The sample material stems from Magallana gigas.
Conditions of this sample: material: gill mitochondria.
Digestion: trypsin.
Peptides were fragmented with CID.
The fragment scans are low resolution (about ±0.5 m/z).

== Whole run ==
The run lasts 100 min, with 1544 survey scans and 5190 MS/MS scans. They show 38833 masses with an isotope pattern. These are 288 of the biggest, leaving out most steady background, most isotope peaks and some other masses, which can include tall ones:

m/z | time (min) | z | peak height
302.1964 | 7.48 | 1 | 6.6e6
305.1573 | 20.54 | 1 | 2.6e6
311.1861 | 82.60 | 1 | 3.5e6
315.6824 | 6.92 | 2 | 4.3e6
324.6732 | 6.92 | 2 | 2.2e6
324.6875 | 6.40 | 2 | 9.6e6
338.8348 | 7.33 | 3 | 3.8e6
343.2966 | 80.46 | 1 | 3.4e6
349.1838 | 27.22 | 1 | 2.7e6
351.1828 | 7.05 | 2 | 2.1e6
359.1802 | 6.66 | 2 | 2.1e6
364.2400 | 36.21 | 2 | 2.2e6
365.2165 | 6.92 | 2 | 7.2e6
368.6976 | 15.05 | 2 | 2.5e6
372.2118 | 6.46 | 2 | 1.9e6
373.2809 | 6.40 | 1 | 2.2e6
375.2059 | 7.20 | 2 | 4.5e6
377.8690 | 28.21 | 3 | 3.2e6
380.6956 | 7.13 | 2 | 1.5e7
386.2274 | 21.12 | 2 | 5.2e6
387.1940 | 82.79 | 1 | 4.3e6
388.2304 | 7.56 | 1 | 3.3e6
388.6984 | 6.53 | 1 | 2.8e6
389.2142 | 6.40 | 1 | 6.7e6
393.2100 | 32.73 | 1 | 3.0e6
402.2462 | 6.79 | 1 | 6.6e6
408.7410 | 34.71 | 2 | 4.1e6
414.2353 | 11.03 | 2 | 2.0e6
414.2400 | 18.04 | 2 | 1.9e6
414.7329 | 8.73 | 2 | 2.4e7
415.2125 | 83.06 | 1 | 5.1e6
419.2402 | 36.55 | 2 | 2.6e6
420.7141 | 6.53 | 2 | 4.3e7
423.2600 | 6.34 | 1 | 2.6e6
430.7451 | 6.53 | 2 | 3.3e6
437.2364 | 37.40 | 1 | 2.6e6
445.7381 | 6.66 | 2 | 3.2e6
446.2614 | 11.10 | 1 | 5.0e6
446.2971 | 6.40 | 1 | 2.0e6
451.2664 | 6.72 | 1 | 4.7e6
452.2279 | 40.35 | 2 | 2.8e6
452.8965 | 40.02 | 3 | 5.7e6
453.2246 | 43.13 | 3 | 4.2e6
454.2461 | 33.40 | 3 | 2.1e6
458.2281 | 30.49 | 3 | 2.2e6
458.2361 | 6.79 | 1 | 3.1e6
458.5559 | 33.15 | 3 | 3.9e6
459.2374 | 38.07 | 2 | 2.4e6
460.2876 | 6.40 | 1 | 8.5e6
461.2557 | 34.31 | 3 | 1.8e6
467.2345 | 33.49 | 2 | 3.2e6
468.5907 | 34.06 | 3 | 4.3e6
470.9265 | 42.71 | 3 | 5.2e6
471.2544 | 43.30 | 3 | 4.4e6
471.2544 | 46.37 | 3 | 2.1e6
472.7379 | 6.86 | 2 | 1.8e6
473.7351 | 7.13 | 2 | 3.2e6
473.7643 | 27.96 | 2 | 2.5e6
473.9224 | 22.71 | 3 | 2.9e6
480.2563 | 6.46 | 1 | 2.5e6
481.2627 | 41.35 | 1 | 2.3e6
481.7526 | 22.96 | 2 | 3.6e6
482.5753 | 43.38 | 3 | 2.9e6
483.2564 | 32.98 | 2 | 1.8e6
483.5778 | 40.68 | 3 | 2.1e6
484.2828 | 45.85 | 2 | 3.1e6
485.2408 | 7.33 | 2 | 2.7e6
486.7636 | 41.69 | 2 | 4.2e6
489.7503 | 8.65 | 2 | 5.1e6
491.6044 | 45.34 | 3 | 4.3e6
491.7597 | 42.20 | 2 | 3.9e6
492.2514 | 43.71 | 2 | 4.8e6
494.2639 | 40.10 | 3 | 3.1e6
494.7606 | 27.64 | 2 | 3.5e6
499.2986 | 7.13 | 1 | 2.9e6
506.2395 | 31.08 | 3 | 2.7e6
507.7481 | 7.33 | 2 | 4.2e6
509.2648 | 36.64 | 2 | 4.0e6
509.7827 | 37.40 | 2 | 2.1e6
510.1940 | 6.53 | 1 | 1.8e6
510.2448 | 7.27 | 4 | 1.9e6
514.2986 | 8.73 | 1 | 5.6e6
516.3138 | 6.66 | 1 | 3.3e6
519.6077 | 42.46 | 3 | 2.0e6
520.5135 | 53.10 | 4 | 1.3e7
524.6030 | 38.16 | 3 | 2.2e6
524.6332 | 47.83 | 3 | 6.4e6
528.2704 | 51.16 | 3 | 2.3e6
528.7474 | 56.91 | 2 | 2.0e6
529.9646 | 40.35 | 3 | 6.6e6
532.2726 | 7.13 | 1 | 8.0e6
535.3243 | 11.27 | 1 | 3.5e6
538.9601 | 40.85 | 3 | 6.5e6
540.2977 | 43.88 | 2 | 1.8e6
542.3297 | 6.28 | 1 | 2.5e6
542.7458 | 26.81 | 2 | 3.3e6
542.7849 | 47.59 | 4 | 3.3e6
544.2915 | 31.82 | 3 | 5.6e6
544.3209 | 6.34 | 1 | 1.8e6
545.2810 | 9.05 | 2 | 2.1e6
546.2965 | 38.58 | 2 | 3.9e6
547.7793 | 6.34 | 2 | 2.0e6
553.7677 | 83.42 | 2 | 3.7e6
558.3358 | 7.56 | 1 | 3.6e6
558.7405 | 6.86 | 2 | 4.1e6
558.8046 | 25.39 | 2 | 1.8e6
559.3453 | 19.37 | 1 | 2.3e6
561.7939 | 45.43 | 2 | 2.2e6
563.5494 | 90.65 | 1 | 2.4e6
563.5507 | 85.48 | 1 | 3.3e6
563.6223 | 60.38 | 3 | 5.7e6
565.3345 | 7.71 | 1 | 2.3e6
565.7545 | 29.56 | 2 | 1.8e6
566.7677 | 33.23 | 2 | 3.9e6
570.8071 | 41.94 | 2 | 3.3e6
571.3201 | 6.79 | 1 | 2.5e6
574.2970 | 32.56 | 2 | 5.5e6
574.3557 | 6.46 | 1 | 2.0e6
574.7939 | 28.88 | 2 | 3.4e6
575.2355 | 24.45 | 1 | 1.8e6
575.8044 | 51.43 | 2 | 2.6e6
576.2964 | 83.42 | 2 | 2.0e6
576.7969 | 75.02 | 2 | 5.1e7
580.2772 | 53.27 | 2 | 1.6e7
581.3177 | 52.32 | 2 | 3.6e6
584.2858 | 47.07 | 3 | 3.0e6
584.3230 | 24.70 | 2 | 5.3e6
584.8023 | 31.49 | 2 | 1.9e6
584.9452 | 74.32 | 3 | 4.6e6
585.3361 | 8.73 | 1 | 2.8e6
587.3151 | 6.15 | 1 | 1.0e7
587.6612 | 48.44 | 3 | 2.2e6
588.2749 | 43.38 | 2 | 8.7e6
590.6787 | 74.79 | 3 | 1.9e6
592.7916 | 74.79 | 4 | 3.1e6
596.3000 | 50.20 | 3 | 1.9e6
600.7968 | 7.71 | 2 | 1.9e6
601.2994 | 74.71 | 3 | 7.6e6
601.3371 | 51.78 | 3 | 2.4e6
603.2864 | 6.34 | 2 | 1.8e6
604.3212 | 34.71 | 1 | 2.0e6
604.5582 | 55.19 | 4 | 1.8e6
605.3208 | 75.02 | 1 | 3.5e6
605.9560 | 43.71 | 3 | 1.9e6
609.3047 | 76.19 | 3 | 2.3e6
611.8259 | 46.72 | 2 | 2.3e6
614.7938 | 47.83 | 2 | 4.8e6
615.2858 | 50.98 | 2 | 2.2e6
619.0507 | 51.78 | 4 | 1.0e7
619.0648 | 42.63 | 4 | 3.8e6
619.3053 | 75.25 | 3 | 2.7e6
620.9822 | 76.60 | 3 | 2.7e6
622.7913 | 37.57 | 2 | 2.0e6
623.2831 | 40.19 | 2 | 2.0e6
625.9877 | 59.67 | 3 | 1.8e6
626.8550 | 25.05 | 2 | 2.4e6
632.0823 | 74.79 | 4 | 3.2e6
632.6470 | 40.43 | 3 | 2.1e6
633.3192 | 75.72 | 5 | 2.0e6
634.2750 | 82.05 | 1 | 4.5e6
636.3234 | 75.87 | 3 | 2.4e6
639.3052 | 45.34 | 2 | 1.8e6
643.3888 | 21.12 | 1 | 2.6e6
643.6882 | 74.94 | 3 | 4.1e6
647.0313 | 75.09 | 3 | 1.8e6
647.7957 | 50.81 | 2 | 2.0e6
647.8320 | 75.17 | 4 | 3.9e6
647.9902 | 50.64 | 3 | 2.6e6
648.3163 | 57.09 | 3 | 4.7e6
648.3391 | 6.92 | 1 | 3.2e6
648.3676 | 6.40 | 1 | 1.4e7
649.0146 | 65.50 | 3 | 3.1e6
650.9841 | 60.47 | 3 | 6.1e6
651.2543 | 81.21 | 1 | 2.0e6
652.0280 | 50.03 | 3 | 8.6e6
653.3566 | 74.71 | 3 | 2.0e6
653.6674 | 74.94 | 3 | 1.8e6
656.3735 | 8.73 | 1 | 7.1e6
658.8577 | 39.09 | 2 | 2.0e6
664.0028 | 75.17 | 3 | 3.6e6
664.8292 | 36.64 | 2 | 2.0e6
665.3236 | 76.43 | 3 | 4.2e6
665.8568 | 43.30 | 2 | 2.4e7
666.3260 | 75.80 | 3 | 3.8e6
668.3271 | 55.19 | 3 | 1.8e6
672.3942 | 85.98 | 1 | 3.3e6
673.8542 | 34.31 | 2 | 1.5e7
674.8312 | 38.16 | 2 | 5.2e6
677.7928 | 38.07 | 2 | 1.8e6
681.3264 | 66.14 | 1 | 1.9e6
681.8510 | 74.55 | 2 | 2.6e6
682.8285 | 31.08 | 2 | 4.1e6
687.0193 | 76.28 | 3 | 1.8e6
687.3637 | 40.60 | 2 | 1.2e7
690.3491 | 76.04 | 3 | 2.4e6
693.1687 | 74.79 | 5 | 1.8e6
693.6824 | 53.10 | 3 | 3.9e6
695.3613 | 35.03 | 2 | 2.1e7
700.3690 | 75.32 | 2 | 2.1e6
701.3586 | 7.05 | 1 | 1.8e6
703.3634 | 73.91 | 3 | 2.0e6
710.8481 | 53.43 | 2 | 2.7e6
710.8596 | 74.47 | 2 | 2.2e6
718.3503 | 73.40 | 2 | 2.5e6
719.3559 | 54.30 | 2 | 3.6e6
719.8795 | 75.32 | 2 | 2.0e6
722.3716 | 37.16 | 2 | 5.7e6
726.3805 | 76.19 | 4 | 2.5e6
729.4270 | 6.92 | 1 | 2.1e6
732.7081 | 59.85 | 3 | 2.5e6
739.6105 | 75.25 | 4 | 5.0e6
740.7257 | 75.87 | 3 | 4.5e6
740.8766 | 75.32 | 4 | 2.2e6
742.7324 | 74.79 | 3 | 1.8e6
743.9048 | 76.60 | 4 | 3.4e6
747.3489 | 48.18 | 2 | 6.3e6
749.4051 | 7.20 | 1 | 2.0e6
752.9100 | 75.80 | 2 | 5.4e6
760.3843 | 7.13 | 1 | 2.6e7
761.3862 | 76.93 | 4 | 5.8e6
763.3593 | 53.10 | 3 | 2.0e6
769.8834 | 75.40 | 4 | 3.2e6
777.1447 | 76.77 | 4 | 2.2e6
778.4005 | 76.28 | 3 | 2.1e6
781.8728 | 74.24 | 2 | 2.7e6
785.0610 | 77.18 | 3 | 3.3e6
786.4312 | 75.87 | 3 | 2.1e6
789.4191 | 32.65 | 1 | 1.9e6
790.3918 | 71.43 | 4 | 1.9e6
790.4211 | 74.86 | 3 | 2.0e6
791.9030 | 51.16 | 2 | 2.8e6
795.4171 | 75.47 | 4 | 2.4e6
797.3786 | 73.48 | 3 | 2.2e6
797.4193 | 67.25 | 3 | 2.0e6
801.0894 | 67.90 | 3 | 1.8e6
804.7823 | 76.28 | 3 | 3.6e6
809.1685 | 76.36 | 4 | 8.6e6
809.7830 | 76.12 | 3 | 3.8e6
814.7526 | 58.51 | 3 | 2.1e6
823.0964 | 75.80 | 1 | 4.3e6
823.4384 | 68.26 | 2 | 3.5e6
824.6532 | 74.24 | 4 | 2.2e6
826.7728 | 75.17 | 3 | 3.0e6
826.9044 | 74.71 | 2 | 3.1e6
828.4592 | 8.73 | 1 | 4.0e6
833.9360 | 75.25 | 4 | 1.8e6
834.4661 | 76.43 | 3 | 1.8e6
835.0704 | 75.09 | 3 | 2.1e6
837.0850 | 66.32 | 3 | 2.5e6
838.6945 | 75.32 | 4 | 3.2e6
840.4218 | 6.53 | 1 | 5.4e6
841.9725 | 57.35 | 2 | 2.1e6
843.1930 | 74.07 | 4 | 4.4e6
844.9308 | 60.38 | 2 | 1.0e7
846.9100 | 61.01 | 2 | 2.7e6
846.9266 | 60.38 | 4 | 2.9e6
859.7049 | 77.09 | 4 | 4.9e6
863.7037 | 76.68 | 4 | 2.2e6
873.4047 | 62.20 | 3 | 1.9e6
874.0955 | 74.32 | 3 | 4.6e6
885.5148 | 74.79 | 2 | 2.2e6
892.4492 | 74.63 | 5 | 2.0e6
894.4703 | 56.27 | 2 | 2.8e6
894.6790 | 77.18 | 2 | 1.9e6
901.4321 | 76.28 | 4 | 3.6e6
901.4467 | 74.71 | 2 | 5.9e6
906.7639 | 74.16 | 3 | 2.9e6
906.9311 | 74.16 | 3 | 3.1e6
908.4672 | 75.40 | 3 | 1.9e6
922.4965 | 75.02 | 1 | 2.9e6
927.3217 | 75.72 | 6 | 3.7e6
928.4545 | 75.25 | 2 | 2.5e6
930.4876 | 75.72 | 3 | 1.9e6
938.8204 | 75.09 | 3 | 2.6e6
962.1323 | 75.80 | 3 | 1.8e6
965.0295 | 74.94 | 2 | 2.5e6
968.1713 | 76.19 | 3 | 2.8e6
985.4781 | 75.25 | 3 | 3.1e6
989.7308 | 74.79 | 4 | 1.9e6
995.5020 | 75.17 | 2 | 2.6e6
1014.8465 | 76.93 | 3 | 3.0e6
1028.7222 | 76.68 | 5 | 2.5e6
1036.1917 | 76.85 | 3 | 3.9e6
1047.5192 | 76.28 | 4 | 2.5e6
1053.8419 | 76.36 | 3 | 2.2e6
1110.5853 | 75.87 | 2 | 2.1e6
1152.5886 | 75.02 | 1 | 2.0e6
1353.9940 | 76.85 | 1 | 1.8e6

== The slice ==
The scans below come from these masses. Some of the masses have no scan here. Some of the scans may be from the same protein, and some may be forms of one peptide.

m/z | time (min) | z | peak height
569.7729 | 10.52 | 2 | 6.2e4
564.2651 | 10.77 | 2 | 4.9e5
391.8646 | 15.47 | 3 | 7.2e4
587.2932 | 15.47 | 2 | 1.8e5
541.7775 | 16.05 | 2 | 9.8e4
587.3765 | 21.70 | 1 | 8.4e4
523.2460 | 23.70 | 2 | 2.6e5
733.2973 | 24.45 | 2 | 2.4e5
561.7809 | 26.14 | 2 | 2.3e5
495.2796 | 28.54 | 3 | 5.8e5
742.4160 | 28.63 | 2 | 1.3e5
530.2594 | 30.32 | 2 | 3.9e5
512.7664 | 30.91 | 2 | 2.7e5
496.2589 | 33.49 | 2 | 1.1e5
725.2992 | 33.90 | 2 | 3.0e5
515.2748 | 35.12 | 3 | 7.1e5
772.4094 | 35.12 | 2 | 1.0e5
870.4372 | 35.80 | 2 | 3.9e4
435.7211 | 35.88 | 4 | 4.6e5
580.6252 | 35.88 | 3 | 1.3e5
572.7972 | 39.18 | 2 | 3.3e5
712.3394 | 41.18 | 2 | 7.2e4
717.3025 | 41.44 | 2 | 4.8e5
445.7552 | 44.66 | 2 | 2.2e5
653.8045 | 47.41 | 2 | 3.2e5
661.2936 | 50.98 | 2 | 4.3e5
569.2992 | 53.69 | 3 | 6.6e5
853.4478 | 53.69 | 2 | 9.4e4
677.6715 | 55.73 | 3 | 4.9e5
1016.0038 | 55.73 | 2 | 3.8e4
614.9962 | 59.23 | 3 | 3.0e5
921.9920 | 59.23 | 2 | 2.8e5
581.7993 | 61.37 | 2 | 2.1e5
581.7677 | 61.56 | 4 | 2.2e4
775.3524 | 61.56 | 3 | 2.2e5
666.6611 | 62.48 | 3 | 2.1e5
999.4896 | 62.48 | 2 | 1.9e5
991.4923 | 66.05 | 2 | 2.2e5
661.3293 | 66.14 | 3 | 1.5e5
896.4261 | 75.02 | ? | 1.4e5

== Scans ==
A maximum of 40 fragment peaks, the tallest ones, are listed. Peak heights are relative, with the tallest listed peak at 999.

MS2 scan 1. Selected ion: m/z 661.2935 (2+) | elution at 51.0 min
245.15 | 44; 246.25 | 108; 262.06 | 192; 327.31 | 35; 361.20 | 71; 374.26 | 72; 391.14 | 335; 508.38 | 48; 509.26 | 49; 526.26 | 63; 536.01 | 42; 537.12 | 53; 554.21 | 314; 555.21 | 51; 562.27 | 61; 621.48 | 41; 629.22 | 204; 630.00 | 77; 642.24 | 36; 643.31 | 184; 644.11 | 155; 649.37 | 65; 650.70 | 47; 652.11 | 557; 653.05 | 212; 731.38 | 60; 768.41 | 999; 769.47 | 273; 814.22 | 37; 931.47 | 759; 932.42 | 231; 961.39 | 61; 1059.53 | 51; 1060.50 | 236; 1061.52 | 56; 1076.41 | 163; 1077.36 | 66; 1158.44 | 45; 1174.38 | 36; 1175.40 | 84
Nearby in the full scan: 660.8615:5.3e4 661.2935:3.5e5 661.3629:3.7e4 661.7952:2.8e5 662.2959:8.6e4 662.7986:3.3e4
Rank 1: M[Oxidation]NEYPYFDVK
Estimated confidence: firm, 99%
Close rivals: none in contention
Protein: CD109 antigen (CGI_10023706, K1QTV1, Magallana gigas)
Identified fragments:
- y2, 246.25
- y3, 361.20
- y4, 508.38
- y6, 768.41
- y7, 931.47
- y8, 1060.50
- b2, 262.06
- b3, 391.14
- b4, 554.21
- b6, 814.22
- b7, 961.39
- b8, 1076.41
- b9, 1175.40
- y5-H2O^2+, 327.31
- b2-NH3, 245.15
- b4-NH3, 537.12
- b8-NH3, 1059.53
- b9-NH3, 1158.44
- a4, 526.26
- prec-H2O^2+, 652.11
- b4 M+1, 555.21
- y6 M+1, 769.47
- y7 M+1, 932.42
- y8 M+1, 1061.52
- b8 M+1, 1077.36

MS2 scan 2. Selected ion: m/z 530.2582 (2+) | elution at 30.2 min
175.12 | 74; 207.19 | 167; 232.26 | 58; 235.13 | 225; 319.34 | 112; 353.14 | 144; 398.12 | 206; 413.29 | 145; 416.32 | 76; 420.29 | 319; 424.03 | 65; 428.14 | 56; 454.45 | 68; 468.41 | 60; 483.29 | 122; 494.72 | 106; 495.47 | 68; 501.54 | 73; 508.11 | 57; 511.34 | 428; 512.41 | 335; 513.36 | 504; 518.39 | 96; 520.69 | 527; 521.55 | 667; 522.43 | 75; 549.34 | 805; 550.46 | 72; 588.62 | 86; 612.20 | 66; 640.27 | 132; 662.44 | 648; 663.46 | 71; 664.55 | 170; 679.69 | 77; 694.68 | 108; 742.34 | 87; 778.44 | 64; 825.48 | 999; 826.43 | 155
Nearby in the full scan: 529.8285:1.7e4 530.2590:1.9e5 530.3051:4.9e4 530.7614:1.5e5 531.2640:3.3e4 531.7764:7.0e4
Rank 1: YAYIETSGR
Estimated confidence: firm, 99%
Close rivals: none in contention
Protein: Metalloendopeptidase (A0A8W8NU00, Magallana gigas)
Identified fragments:
- y1, 175.12
- y2, 232.26
- y3, 319.34
- y4, 420.29
- y5, 549.34
- y6, 662.44
- y7, 825.48
- y7^2+, 413.29
- b2, 235.13
- b3, 398.12
- b4, 511.34
- b5, 640.27
- a2, 207.19
- a4, 483.29
- prec-H2O^2+, 521.55
- y5 M+1, 550.46
- y6 M+1, 663.46
- y7 M+1, 826.43

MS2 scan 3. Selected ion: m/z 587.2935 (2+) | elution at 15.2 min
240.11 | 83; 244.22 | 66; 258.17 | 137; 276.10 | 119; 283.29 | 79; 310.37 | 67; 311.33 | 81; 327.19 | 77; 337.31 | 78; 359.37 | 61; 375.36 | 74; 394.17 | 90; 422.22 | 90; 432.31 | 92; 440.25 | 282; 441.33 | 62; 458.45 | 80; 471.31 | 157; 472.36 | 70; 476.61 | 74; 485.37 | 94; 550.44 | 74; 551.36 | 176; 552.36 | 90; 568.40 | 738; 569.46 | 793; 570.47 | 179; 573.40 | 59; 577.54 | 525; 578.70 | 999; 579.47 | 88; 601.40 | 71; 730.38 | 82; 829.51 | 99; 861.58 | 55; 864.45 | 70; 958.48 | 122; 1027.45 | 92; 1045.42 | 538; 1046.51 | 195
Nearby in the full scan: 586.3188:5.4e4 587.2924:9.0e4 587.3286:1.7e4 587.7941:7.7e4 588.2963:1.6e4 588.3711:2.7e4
Rank 1: KSEVEYQYK
Estimated confidence: firm, 99%
Close rivals: none in contention
Protein: CD109 antigen (CGI_10023706, K1QTV1, Magallana gigas)
Identified fragments:
- y2, 310.37
- y4, 601.40
- y5, 730.38
- y6, 829.51
- y7, 958.48
- y8, 1045.42
- b5, 573.40
- b7, 864.45
- b8, 1027.45
- b3-H2O, 327.19
- prec-H2O^2+, 578.70
- y8 M+1, 1046.51

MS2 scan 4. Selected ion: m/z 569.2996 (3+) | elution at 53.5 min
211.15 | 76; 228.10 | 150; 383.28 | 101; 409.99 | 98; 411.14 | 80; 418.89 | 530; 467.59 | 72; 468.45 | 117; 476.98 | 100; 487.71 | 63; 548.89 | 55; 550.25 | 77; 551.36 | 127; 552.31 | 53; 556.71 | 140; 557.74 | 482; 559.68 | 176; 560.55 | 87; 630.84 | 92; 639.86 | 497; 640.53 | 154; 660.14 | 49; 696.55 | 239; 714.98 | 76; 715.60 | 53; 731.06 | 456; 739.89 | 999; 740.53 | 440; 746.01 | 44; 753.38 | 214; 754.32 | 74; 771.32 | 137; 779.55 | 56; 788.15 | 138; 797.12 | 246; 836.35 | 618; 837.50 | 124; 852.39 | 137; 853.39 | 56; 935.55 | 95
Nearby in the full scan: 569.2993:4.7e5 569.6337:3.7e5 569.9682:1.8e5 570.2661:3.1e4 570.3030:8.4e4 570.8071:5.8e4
Rank 1: LNSIETIVPYEYHK
Estimated confidence: firm, 99%
Close rivals: none in contention
Protein: Transmembrane 9 superfamily member (CGI_10008014, K1P7L5, Magallana gigas)
Identified fragments:
- y6, 836.35
- y6^2+, 418.89
- y7, 935.55
- y7^2+, 468.45
- y10^2+, 639.86
- y11^2+, 696.55
- y12^2+, 739.89
- y13^2+, 797.12
- b2, 228.10
- b7, 771.32
- y12-H2O^2+, 731.06
- b2-NH3, 211.15
- b7-H2O, 753.38
- b8-H2O, 852.39
- b10-H2O^2+, 556.71
- y6 M+1, 837.50

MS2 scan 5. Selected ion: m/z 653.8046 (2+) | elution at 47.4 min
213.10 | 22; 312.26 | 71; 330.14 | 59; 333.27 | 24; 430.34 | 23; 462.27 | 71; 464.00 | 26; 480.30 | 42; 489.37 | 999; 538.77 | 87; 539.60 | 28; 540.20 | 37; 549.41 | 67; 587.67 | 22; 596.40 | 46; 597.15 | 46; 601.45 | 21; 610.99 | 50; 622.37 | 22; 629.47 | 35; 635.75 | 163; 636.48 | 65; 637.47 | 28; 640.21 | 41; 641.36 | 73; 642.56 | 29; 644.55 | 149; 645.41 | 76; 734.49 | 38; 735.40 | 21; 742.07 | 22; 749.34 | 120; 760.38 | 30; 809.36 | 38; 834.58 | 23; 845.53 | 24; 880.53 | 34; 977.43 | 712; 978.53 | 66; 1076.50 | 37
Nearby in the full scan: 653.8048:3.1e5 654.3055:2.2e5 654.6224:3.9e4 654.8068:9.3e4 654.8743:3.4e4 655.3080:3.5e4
Rank 1: ETVPMTWEDAK
Estimated confidence: firm, 99%
Close rivals: none in contention
Protein: Sushi, von Willebrand factor type A, EGF and pentraxin domain-containing protein 1 (A0A8W8JQB4, Magallana gigas)
Identified fragments:
- y3, 333.27
- y4, 462.27
- y6, 749.34
- y7, 880.53
- y8, 977.43
- y8^2+, 489.37
- y9, 1076.50
- y9^2+, 538.77
- b3, 330.14
- b2-H2O, 213.10
- b3-H2O, 312.26
- b5-H2O, 540.20
- b6-H2O, 641.36
- prec-H2O^2+, 644.55
- y8 M+1, 978.53

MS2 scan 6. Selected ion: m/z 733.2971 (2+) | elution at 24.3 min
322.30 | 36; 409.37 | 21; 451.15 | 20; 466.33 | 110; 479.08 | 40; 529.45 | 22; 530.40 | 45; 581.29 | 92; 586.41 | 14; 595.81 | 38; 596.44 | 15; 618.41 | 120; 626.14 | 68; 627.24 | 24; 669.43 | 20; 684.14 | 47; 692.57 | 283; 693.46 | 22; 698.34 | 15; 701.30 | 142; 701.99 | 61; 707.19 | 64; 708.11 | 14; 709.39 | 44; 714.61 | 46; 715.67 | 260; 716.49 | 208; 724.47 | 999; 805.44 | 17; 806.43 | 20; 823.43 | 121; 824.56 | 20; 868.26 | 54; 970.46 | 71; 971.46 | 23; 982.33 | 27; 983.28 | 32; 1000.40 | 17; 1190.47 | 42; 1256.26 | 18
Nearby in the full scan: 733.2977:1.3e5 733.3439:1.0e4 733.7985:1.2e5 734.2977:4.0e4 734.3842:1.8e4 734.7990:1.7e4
Rank 1: QM[Oxidation]GYM[Oxidation]NQDGSFR
Estimated confidence: firm, 99%
Close rivals: none in contention
Protein: CD109 antigen (CGI_10023706, K1QTV1, Magallana gigas)
Identified fragments:
- y2, 322.30
- y3, 409.37
- y4, 466.33
- y5, 581.29
- y6, 709.39
- y7, 823.43
- y8, 970.46
- y10, 1190.47
- y10^2+, 595.81
- y11^2+, 669.43
- b8, 1000.40
- y7-H2O, 805.44
- y7-NH3, 806.43
- b4-NH3, 479.08
- b5-NH3, 626.14
- b7-NH3, 868.26
- b8-H2O, 982.33
- b8-NH3, 983.28
- prec-H2O^2+, 724.47
- b5-NH3 M+1, 627.24
- y7 M+1, 824.56
- y8 M+1, 971.46

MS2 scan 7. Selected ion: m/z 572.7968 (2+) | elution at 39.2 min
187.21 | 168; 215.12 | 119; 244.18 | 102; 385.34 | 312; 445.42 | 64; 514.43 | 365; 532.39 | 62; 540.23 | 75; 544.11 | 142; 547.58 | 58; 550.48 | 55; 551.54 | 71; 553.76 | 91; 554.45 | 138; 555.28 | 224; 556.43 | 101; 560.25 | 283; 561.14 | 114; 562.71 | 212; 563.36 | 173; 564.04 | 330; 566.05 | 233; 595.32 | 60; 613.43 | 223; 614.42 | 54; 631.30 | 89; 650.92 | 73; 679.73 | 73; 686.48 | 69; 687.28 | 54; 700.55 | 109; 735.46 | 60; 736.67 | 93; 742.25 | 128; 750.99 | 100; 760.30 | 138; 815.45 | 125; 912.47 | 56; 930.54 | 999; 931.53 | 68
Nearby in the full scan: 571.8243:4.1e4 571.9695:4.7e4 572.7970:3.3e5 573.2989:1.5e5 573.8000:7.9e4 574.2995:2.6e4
Rank 1: TIDDSVEPLR
Estimated confidence: firm, 99%
Close rivals: none in contention
Protein: Collagen alpha-3(VI) chain (A0A8W8KTL2, Magallana gigas)
Identified fragments:
- y3, 385.34
- y4, 514.43
- y5, 613.43
- y6, 700.55
- y7, 815.45
- y8, 930.54
- b2, 215.12
- b4, 445.42
- b5, 532.39
- b6, 631.30
- b7, 760.30
- y5-H2O, 595.32
- y8-H2O, 912.47
- b7-H2O, 742.25
- a2, 187.21
- prec-H2O^2+, 564.04
- y5 M+1, 614.42
- y8 M+1, 931.53

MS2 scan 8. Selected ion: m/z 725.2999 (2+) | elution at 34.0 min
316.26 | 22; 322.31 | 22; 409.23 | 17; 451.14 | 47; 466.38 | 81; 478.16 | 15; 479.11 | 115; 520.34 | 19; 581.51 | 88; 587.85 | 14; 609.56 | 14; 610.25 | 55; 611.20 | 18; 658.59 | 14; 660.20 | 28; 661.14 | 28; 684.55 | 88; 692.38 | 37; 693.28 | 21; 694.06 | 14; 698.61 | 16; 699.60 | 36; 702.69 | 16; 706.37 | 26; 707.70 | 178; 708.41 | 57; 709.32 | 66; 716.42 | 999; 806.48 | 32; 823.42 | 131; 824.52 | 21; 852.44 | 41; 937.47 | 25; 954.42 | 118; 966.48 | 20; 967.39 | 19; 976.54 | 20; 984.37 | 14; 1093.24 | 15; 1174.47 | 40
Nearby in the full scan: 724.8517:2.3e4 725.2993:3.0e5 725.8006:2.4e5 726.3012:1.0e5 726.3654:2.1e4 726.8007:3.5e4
Against scan 6, the neutral mass is about 15.99 Da lighter. Recurring here: scan 6's y2, y3, y4, y5, y6 and y7. Moved by the same mass: scan 6's b8 to 984.37, y8 to 954.42, y10 to 1174.47.
Rank 1: QM[Oxidation]GYMNQDGSFR
Estimated confidence: firm, 99%
Close rivals: none in contention
Protein: CD109 antigen (CGI_10023706, K1QTV1, Magallana gigas)
Identified fragments:
- y2, 322.31
- y3, 409.23
- y4, 466.38
- y5, 581.51
- y6, 709.32
- y7, 823.42
- y8, 954.42
- y10, 1174.47
- b8, 984.37
- y6-NH3, 692.38
- y7-NH3, 806.48
- y8-NH3, 937.47
- b3-NH3, 316.26
- b4-NH3, 479.11
- b5-NH3, 610.25
- b7-NH3, 852.44
- prec-H2O^2+, 716.42
- b5-NH3 M+1, 611.20
- y6-NH3 M+1, 693.28
- y7 M+1, 824.52

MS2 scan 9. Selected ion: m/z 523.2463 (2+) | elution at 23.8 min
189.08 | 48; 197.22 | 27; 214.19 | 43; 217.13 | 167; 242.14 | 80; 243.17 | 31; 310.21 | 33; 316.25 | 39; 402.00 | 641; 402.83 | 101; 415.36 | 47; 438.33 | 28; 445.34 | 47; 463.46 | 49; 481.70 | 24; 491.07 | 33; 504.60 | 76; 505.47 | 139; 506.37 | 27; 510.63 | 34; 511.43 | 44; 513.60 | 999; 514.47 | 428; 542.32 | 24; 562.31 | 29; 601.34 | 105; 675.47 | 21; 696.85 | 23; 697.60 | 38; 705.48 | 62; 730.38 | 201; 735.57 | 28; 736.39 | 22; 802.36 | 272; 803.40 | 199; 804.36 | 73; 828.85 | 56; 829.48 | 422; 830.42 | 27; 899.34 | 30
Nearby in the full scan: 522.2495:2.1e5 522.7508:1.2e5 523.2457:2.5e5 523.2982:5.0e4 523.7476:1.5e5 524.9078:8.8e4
Compared with scan 3, this peptide measures about 128.09 Da lighter. Recurring here: scan 3's y2, y4, y5 and y6. Moved by the same mass: that scan's b5 to 445.34 (b4 here), b7 to 736.39 (b6 here), b8 to 899.34 (b7 here).
Rank 1: SEVEYQYK
Estimated confidence: firm, 99%
Close rivals: none in contention
Protein: CD109 antigen (CGI_10023706, K1QTV1, Magallana gigas)
Identified fragments:
- y2, 310.21
- y3, 438.33
- y4, 601.34
- y5, 730.38
- y6, 829.48
- y6^2+, 415.36
- b2, 217.13
- b3, 316.25
- b4, 445.34
- b6, 736.39
- b7, 899.34
- a2, 189.08
- y6 M+1, 830.42

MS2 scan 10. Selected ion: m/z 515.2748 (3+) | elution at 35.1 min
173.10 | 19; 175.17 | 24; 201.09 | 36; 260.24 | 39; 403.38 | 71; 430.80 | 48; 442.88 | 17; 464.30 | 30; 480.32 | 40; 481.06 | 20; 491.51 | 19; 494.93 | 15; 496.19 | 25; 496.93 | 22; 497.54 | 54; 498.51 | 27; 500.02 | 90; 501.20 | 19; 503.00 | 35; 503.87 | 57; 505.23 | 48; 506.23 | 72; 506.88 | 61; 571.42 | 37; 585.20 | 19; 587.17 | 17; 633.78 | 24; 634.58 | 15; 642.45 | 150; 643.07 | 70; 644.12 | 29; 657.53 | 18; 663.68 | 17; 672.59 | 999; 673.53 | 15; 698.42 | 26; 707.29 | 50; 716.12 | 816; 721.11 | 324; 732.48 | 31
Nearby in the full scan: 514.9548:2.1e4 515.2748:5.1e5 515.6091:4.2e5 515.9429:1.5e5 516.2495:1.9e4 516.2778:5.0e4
Rank 1: LSGNNVVKDVDVER
Estimated confidence: firm, 99%
Close rivals: none in contention
Protein: Sushi, von Willebrand factor type A, EGF and pentraxin domain-containing protein 1 (A0A8W8JQB4, Magallana gigas)
Identified fragments:
- y1, 175.17
- y3, 403.38
- y6, 732.48
- y7^2+, 430.80
- y8^2+, 480.32
- y12^2+, 672.59
- y13^2+, 716.12
- b2, 201.09
- b9^2+, 464.30
- b11^2+, 571.42

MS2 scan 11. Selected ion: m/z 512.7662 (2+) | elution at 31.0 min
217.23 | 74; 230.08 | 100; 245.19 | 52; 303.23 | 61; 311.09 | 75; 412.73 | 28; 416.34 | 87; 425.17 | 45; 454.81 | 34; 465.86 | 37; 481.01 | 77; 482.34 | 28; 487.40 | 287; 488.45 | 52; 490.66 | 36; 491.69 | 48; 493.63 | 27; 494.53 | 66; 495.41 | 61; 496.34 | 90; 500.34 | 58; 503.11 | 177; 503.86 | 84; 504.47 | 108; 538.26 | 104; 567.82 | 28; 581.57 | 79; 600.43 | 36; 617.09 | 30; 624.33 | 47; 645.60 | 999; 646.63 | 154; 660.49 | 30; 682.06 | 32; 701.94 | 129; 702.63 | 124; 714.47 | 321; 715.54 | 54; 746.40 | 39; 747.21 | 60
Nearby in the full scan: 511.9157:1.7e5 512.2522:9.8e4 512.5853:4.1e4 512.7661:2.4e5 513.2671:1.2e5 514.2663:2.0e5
Rank 1: YM[Oxidation]NIALQR
Estimated confidence: firm, 99%
Close rivals: none in contention
Protein: CD109 antigen (CGI_10023706, K1QTV1, Magallana gigas)
Identified fragments:
- y2, 303.23
- y3, 416.34
- y4, 487.40
- y5, 600.43
- y6, 714.47
- b2, 311.09
- b3, 425.17
- b4, 538.26
- prec-H2O^2+, 503.86
- y4 M+1, 488.45
- y6 M+1, 715.54

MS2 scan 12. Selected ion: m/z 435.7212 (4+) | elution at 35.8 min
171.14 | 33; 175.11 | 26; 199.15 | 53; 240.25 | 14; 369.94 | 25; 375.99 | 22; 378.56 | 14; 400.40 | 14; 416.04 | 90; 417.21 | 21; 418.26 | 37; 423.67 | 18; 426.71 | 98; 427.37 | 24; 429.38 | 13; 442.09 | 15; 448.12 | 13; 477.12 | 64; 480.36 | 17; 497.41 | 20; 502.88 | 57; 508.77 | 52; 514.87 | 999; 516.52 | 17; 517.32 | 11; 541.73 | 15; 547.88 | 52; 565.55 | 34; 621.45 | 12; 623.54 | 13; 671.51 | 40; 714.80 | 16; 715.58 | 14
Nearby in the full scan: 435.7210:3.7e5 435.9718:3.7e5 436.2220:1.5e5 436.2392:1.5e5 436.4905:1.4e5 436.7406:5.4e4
Rank 1: VVLSTDEHEYTKYR
Estimated confidence: good, 90%
Close rivals: none in contention
Protein: Sushi, von Willebrand factor type A, EGF and pentraxin domain-containing protein 1 (A0A8W8JQB4, Magallana gigas)
Identified fragments:
- y1, 175.11
- y8^3+, 375.99
- y10^2+, 671.51
- y11^3+, 477.12
- y12^3+, 514.87
- y13^3+, 547.88
- b2, 199.15
- a2, 171.14

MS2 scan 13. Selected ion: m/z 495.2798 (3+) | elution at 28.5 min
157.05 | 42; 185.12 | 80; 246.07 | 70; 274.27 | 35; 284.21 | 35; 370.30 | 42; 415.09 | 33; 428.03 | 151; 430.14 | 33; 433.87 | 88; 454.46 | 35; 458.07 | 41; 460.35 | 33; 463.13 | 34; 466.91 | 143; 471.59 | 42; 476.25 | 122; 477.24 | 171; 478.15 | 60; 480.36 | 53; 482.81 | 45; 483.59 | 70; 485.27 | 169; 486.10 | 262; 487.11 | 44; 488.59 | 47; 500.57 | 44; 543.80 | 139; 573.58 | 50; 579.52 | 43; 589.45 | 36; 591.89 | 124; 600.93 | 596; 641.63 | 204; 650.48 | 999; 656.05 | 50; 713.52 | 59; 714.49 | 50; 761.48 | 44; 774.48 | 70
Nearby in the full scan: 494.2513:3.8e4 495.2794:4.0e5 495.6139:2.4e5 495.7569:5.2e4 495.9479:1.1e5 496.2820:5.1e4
Rank 1: ALVNSPTSPSNLKR
Estimated confidence: good, 90%
Close rivals: none in contention
Protein: CD109 antigen (CGI_10023706, K1QTV1, Magallana gigas)
Identified fragments:
- y9^2+, 500.57
- y10^2+, 543.80
- y11^2+, 600.93
- y12^2+, 650.48
- b2, 185.12
- b3, 284.21
- b5, 485.27
- y12-H2O^2+, 641.63
- y12-H2O^3+, 428.03
- y12^3+ or b9^2+, 433.87

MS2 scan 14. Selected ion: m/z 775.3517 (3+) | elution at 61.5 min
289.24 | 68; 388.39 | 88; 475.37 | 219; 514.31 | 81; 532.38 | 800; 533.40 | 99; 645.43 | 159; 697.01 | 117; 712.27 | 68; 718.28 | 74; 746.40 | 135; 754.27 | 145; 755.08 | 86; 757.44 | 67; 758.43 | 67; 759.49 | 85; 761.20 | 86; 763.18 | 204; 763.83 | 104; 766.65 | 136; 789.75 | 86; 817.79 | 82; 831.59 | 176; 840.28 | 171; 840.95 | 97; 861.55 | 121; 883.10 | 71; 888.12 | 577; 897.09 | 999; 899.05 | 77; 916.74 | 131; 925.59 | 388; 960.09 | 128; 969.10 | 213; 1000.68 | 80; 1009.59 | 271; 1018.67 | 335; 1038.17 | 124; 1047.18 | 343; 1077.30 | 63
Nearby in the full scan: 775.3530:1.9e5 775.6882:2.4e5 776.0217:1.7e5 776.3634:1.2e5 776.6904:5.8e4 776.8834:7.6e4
Rank 1: MFYHQPSDAEWDATLGSVGGR
Estimated confidence: firm, 99%
Close rivals: none in contention
Protein: Transmembrane 9 superfamily member (CGI_10008014, K1P7L5, Magallana gigas)
Identified fragments:
- y3, 289.24
- y4, 388.39
- y5, 475.37
- y6, 532.38
- y7, 645.43
- y8, 746.40
- y15^2+, 761.20
- b11^2+, 697.01
- b12^2+, 754.27
- b13^2+, 789.75
- b14^2+, 840.28
- b15^2+, 897.09
- b16^2+, 925.59
- b17^2+, 969.10
- b18^2+, 1018.67
- b19^2+, 1047.18
- y6-H2O, 514.31
- b14-H2O^2+, 831.59
- b15-H2O^2+, 888.12
- b17-H2O^2+, 960.09
- b18-H2O^2+, 1009.59
- b19-H2O^2+, 1038.17
- y6 M+1, 533.40

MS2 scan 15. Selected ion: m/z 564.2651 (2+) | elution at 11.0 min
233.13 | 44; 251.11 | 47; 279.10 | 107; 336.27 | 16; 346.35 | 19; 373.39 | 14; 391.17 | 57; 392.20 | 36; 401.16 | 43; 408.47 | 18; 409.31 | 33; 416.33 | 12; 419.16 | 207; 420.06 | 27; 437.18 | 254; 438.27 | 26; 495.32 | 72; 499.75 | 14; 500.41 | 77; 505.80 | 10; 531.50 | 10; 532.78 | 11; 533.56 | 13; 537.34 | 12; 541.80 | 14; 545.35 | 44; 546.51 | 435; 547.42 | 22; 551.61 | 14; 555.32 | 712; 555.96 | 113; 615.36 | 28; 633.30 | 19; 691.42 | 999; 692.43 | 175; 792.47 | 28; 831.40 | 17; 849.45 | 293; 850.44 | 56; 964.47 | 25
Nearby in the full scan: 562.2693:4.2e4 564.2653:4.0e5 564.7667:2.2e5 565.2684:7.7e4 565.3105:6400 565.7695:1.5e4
Rank 1: YDGTPVSSSSK
Estimated confidence: firm, 99%
Close rivals: none in contention
Protein: CD109 antigen (CGI_10023706, K1QTV1, Magallana gigas)
Identified fragments:
- y5, 495.32
- y7, 691.42
- y8, 792.47
- y9, 849.45
- y10, 964.47
- b2, 279.10
- b4, 437.18
- b6, 633.30
- y4-NH3, 391.17
- b4-H2O, 419.16
- b6-H2O, 615.36
- a2, 251.11
- a4, 409.31
- prec-H2O^2+, 555.32
- b4-H2O M+1, 420.06
- b4 M+1, 438.27
- y7 M+1, 692.43
- y9 M+1, 850.44

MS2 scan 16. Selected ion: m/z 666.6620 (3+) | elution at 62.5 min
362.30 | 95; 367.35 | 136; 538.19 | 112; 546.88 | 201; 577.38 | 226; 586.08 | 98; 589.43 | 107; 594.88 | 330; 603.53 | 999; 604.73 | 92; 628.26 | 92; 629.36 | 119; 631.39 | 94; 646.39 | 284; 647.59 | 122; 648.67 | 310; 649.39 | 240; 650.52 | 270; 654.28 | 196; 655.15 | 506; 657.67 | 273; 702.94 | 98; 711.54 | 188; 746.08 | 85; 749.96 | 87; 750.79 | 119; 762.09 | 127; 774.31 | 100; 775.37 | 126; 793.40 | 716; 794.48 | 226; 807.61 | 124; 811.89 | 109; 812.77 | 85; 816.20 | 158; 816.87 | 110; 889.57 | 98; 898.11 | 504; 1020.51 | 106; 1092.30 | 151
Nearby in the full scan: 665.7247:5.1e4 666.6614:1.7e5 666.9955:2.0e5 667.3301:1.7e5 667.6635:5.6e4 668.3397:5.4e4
Rank 1: M[Oxidation]LTAGSSWQNLESPLYGK
Estimated confidence: good, 90%
Close rivals: none in contention
Protein: Sushi, von Willebrand factor type A, EGF and pentraxin domain-containing protein 1 (A0A8W8JQB4, Magallana gigas)
Identified fragments:
- y3, 367.35
- y7, 793.40
- y9, 1020.51
- b3, 362.30
- b10^2+, 546.88
- b11^2+, 603.53
- b15^2+, 816.87
- b16^2+, 898.11
- b15-H2O^2+, 807.61
- y5 or b6, 577.38
- y6-H2O or b7-H2O, 646.39
- y12^2+ or b13^2+, 711.54
- y7 M+1, 794.48

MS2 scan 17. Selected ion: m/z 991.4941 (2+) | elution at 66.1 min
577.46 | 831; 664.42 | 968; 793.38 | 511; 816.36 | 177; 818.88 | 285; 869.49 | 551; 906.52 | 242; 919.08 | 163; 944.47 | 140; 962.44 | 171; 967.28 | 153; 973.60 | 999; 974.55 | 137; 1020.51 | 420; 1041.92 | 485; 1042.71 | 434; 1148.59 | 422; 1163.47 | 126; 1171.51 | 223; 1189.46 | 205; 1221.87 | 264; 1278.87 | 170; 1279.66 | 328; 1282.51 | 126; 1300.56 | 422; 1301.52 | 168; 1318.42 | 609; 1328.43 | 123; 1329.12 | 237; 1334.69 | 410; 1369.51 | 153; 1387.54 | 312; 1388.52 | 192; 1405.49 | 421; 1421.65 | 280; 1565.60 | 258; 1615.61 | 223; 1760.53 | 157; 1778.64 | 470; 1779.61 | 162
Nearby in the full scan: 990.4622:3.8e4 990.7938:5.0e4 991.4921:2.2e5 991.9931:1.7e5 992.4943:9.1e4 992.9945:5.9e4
Rank 1: MLTAGSSWQNLESPLYGK
Estimated confidence: firm, 99%
Close rivals: none in contention
Protein: Sushi, von Willebrand factor type A, EGF and pentraxin domain-containing protein 1 (A0A8W8JQB4, Magallana gigas)
Identified fragments:
- y5, 577.46
- y6, 664.42
- y7, 793.38
- y8, 906.52
- y9, 1020.51
- y10, 1148.59
- y11, 1334.69
- y12, 1421.65
- y14, 1565.60
- y15^2+, 818.88
- y16^2+, 869.49
- b9, 962.44
- b11, 1189.46
- b12, 1318.42
- b13, 1405.49
- b15, 1615.61
- b16, 1778.64
- b8-H2O, 816.36
- b9-H2O, 944.47
- b11-H2O, 1171.51
- b12-H2O, 1300.56
- b13-H2O, 1387.54
- b13-H2O M+1, 1388.52
- b16 M+1, 1779.61

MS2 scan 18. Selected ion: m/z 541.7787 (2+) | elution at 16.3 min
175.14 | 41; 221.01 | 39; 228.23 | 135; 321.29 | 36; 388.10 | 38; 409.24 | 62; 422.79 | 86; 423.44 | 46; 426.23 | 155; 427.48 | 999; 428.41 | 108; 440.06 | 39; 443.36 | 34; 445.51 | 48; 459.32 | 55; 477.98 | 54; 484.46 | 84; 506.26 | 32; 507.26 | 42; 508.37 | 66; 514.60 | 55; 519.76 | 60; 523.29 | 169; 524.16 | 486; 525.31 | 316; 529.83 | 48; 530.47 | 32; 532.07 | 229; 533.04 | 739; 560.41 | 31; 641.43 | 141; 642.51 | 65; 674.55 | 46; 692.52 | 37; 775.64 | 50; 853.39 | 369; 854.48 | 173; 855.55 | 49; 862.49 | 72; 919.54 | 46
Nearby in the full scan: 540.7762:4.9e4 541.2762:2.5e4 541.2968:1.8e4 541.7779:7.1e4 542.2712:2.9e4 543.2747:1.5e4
Rank 1: YGSTNTAAGLK
Estimated confidence: firm, 99%
Close rivals: none in contention
Protein: Collagen alpha-3(VI) chain (A0A8W8KTL2, Magallana gigas)
Identified fragments:
- y5, 459.32
- y6, 560.41
- y7, 674.55
- y9, 862.49
- b2, 221.01
- b4, 409.24
- b5, 523.29
- y9-H2O^2+, 422.79
- b5-NH3, 506.26
- prec-H2O^2+, 533.04

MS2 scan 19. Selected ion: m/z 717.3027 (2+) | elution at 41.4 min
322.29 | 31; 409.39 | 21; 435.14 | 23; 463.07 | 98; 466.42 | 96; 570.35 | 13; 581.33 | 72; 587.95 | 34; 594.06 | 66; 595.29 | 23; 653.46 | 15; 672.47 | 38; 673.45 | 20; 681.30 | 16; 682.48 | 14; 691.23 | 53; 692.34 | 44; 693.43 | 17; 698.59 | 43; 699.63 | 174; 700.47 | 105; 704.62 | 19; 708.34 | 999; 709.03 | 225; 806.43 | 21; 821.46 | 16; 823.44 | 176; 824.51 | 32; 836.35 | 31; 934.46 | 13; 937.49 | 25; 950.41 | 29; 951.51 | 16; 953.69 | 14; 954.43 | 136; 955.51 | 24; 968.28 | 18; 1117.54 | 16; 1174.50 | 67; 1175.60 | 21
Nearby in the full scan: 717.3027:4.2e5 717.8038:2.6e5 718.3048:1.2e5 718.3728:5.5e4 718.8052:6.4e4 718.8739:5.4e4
Against scan 8, the neutral mass is about 15.99 Da lighter. Recurring here: scan 8's y2, y3, y4, y5, y7, y8 and y10.
Rank 1: QMGYMNQDGSFR
Estimated confidence: firm, 99%
Close rivals: none in contention
Protein: CD109 antigen (CGI_10023706, K1QTV1, Magallana gigas)
Identified fragments:
- y2, 322.29
- y3, 409.39
- y4, 466.42
- y5, 581.33
- y7, 823.44
- y8, 954.43
- y10, 1174.50
- y10^2+, 587.95
- y7-NH3, 806.43
- y8-NH3, 937.49
- b4-NH3, 463.07
- b7-NH3, 836.35
- b8-H2O, 950.41
- prec-H2O^2+, 708.34
- y7 M+1, 824.51
- y8 M+1, 955.51
- y10 M+1, 1175.60

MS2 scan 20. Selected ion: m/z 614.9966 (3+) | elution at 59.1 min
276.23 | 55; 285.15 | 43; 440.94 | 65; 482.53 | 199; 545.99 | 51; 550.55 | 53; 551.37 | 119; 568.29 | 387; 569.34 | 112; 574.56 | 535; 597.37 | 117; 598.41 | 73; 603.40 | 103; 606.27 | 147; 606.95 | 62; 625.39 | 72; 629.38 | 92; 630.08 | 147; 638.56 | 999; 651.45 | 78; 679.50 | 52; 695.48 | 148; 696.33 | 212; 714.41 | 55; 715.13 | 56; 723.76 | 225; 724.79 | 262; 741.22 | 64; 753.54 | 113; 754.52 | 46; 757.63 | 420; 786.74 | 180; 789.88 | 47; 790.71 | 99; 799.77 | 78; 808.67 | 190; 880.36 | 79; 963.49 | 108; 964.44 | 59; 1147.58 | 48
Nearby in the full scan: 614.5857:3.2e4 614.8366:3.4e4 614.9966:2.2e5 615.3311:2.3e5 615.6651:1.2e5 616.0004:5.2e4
Rank 1: NLGLGIQPSPIQYDATR
Estimated confidence: firm, 99%
Close rivals: none in contention
Protein: CD109 antigen (CGI_10023706, K1QTV1, Magallana gigas)
Identified fragments:
- y2, 276.23
- y5, 625.39
- y8, 963.49
- y8^2+, 482.53
- y10, 1147.58
- y10^2+, 574.56
- y11^2+, 638.56
- y13^2+, 723.76
- y15^2+, 808.67
- b3, 285.15
- b6, 568.29
- b7, 696.33
- b9, 880.36
- b9^2+, 440.94
- b11^2+, 545.99
- y11-H2O^2+, 629.38
- y13-H2O^2+, 714.41
- b6-NH3, 551.37
- b6 M+1, 569.34
- y8 M+1, 964.44

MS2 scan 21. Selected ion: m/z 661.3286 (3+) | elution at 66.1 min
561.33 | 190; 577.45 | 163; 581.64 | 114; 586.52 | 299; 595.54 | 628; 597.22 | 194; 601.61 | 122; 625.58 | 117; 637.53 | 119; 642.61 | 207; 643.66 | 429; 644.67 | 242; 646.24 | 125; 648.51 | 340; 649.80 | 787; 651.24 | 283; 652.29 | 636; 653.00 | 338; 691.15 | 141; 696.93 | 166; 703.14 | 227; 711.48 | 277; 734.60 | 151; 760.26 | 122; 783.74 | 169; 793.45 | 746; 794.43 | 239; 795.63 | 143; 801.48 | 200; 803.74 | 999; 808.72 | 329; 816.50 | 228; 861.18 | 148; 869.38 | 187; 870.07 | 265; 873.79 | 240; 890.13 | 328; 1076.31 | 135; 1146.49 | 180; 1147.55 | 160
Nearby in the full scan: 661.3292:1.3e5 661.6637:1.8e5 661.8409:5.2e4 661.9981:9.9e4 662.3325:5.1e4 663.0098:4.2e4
The same neutral mass as scan 17, in a different charge state and at about the same time. Shared peaks include scan 17's y5, y7 and y16^2+.
Rank 1: MLTAGSSWQNLESPLYGK
Estimated confidence: good, 90%
Close rivals: none in contention
Protein: Sushi, von Willebrand factor type A, EGF and pentraxin domain-containing protein 1 (A0A8W8JQB4, Magallana gigas)
Identified fragments:
- y5, 577.45
- y7, 793.45
- y12^2+, 711.48
- y14^2+, 783.74
- y16^2+, 869.38
- b6, 561.33
- b7, 648.51
- b11^2+, 595.54
- b15^2+, 808.72
- b16^2+, 890.13
- b8-H2O, 816.50
- b11-H2O^2+, 586.52
- y7 M+1, 794.43

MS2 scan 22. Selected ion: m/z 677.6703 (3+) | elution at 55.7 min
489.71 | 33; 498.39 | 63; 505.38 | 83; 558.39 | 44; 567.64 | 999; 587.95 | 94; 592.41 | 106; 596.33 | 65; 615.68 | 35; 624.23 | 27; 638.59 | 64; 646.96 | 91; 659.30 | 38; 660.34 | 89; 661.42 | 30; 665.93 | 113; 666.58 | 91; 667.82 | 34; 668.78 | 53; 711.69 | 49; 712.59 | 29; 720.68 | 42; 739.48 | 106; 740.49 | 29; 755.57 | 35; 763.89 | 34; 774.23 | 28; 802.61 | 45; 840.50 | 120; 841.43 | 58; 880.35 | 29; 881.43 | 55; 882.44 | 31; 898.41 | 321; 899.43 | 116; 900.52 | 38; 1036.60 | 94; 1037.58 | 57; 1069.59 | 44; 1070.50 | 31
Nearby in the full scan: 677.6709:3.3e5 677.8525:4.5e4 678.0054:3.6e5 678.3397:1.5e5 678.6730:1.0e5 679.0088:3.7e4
Rank 1: ADLKGPDSNPPVTFSWSGR
Estimated confidence: firm, 99%
Close rivals: none in contention
Protein: Calponin-homology (CH) domain-containing protein (A0A8W8IQJ7, Magallana gigas)
Identified fragments:
- y4, 505.38
- y5, 592.41
- y6, 739.48
- y7, 840.50
- y9, 1036.60
- y10^2+, 567.64
- y15^2+, 802.61
- b9, 898.41
- b10^2+, 498.39
- b12^2+, 596.33
- b13^2+, 646.96
- b14^2+, 720.68
- b15^2+, 763.89
- y6 M+1, 740.49
- y7 M+1, 841.43
- b9 M+1, 899.43
- y9 M+1, 1037.58

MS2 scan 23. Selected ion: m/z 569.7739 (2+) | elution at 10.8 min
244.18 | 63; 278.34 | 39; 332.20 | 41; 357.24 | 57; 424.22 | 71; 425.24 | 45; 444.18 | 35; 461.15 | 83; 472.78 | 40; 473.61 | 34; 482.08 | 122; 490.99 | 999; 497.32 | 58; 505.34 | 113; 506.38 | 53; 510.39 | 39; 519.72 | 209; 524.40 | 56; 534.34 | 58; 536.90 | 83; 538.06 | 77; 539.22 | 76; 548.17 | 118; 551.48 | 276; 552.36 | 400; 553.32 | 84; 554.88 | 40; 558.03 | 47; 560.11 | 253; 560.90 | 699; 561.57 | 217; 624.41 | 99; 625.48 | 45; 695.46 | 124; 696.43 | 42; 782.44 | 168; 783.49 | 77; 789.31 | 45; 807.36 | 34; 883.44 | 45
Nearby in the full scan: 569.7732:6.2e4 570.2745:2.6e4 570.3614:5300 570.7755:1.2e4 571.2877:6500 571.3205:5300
Rank 1: TGPTSAYEGQK
Estimated confidence: firm, 99%
Close rivals: none in contention
Protein: Metalloendopeptidase (A0A8W8NU00, Magallana gigas)
Identified fragments:
- y3, 332.20
- y4, 461.15
- y5, 624.41
- y6, 695.46
- y7, 782.44
- y8, 883.44
- y9^2+, 490.99
- y10^2+, 519.72
- b4, 357.24
- b8, 807.36
- y9-H2O^2+, 482.08
- b6-H2O, 497.32
- b8-H2O, 789.31
- prec-H2O^2+, 560.90
- y5 M+1, 625.48
- y6 M+1, 696.43
- y7 M+1, 783.49

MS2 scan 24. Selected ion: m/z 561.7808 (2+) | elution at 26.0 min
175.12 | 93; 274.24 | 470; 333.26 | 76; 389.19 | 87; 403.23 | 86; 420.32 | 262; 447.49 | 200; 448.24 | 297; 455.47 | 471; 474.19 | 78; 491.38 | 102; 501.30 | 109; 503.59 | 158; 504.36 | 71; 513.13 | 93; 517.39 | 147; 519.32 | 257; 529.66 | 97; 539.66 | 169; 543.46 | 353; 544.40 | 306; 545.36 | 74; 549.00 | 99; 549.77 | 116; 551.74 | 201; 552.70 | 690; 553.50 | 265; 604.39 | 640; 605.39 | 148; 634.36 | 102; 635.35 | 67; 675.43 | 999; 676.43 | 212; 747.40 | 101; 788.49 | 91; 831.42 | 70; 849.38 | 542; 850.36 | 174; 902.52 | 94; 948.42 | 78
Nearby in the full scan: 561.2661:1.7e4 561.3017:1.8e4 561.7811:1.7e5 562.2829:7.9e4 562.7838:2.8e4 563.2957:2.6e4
Rank 1: YGGGLASQDVR
Estimated confidence: firm, 99%
Close rivals: none in contention
Protein: Inositol 1,4,5-trisphosphate receptor (A0A8W8ILR8, Magallana gigas)
Identified fragments:
- y1, 175.12
- y2, 274.24
- y3, 389.19
- y4, 517.39
- y5, 604.39
- y6, 675.43
- y7, 788.49
- y9, 902.52
- b5, 448.24
- b6, 519.32
- b9, 849.38
- b10, 948.42
- b6-H2O, 501.30
- b9-H2O, 831.42
- a5, 420.32
- prec-H2O^2+, 552.70
- y5 M+1, 605.39
- y6 M+1, 676.43
- b9 M+1, 850.36

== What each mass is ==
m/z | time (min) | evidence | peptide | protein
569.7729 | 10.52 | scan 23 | TGPTSAYEGQK | Metalloendopeptidase (A0A8W8NU00)
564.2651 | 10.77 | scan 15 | YDGTPVSSSSK | CD109 antigen (K1QTV1)
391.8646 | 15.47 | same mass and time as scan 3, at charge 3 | KSEVEYQYK | CD109 antigen (K1QTV1)
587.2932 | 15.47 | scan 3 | KSEVEYQYK | CD109 antigen (K1QTV1)
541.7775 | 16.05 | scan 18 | YGSTNTAAGLK | Collagen alpha-3(VI) chain (A0A8W8KTL2)
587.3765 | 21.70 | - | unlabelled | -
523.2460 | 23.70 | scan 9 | SEVEYQYK | CD109 antigen (K1QTV1)
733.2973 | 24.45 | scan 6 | QM[Oxidation]GYM[Oxidation]NQDGSFR | CD109 antigen (K1QTV1)
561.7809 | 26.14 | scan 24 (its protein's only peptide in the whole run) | YGGGLASQDVR | Inositol 1,4,5-trisphosphate receptor (A0A8W8ILR8) (rests on one peptide)
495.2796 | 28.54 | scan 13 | ALVNSPTSPSNLKR | CD109 antigen (K1QTV1)
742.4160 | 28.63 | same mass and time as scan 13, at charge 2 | ALVNSPTSPSNLKR | CD109 antigen (K1QTV1)
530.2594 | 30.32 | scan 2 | YAYIETSGR | Metalloendopeptidase (A0A8W8NU00)
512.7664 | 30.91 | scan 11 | YM[Oxidation]NIALQR | CD109 antigen (K1QTV1)
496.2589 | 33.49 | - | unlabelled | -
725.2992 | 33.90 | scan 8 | QM[Oxidation]GYMNQDGSFR | CD109 antigen (K1QTV1)
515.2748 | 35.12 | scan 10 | LSGNNVVKDVDVER | Sushi, von Willebrand factor type A, EGF and pentraxin domain-containing protein 1 (A0A8W8JQB4)
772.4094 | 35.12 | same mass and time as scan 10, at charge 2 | LSGNNVVKDVDVER | Sushi, von Willebrand factor type A, EGF and pentraxin domain-containing protein 1 (A0A8W8JQB4)
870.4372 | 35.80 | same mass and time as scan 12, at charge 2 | VVLSTDEHEYTKYR | Sushi, von Willebrand factor type A, EGF and pentraxin domain-containing protein 1 (A0A8W8JQB4)
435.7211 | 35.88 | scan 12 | VVLSTDEHEYTKYR | Sushi, von Willebrand factor type A, EGF and pentraxin domain-containing protein 1 (A0A8W8JQB4)
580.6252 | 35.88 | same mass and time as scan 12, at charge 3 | VVLSTDEHEYTKYR | Sushi, von Willebrand factor type A, EGF and pentraxin domain-containing protein 1 (A0A8W8JQB4)
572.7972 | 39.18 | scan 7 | TIDDSVEPLR | Collagen alpha-3(VI) chain (A0A8W8KTL2)
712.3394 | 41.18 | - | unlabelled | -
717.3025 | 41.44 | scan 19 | QMGYMNQDGSFR | CD109 antigen (K1QTV1)
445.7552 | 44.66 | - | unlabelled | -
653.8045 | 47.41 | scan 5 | ETVPMTWEDAK | Sushi, von Willebrand factor type A, EGF and pentraxin domain-containing protein 1 (A0A8W8JQB4)
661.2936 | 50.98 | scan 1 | M[Oxidation]NEYPYFDVK | CD109 antigen (K1QTV1)
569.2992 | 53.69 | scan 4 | LNSIETIVPYEYHK | Transmembrane 9 superfamily member (K1P7L5)
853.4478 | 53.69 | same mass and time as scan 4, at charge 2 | LNSIETIVPYEYHK | Transmembrane 9 superfamily member (K1P7L5)
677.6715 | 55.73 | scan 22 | ADLKGPDSNPPVTFSWSGR | Calponin-homology (CH) domain-containing protein (A0A8W8IQJ7)
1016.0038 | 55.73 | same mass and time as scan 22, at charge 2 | ADLKGPDSNPPVTFSWSGR | Calponin-homology (CH) domain-containing protein (A0A8W8IQJ7)
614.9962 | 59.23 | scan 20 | NLGLGIQPSPIQYDATR | CD109 antigen (K1QTV1)
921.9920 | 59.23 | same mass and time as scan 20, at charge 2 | NLGLGIQPSPIQYDATR | CD109 antigen (K1QTV1)
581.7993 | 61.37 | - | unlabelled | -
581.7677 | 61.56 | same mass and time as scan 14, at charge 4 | MFYHQPSDAEWDATLGSVGGR | Transmembrane 9 superfamily member (K1P7L5)
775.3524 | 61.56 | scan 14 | MFYHQPSDAEWDATLGSVGGR | Transmembrane 9 superfamily member (K1P7L5)
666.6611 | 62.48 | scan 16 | M[Oxidation]LTAGSSWQNLESPLYGK | Sushi, von Willebrand factor type A, EGF and pentraxin domain-containing protein 1 (A0A8W8JQB4)
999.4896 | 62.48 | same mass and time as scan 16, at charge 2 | M[Oxidation]LTAGSSWQNLESPLYGK | Sushi, von Willebrand factor type A, EGF and pentraxin domain-containing protein 1 (A0A8W8JQB4)
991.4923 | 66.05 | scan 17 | MLTAGSSWQNLESPLYGK | Sushi, von Willebrand factor type A, EGF and pentraxin domain-containing protein 1 (A0A8W8JQB4)
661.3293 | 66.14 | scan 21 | MLTAGSSWQNLESPLYGK | Sushi, von Willebrand factor type A, EGF and pentraxin domain-containing protein 1 (A0A8W8JQB4)
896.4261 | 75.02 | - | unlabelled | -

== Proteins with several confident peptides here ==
- Scans 1, 3, 6, 8, 9, 11, 13, 15, 19 and 20: 8 peptides of CD109 antigen (CGI_10023706, K1QTV1, Magallana gigas). These scans cover residues 463-472, 800-810, 1045-1053, 1197-1213, 1448-1467 and 1873-1886 of its 1997 residues.
- Scans 2 and 23: 2 peptides of Metalloendopeptidase (A0A8W8NU00, Magallana gigas). These scans cover residues 835-845 and 1043-1051 of its 1295 residues.
- Scans 4 and 14: 2 peptides of Transmembrane 9 superfamily member (CGI_10008014, K1P7L5, Magallana gigas). These scans cover residues 48-61 and 197-217 of its 652 residues.
- Scans 5, 10, 12, 16, 17 and 21: 4 peptides of Sushi, von Willebrand factor type A, EGF and pentraxin domain-containing protein 1 (A0A8W8JQB4, Magallana gigas). These scans cover residues 51-61, 336-353, 422-435 and 1736-1749 of its 3097 residues.
- Scans 7 and 18: 2 peptides of Collagen alpha-3(VI) chain (A0A8W8KTL2, Magallana gigas). These scans cover residues 5755-5764 and 6965-6975 of its 7318 residues.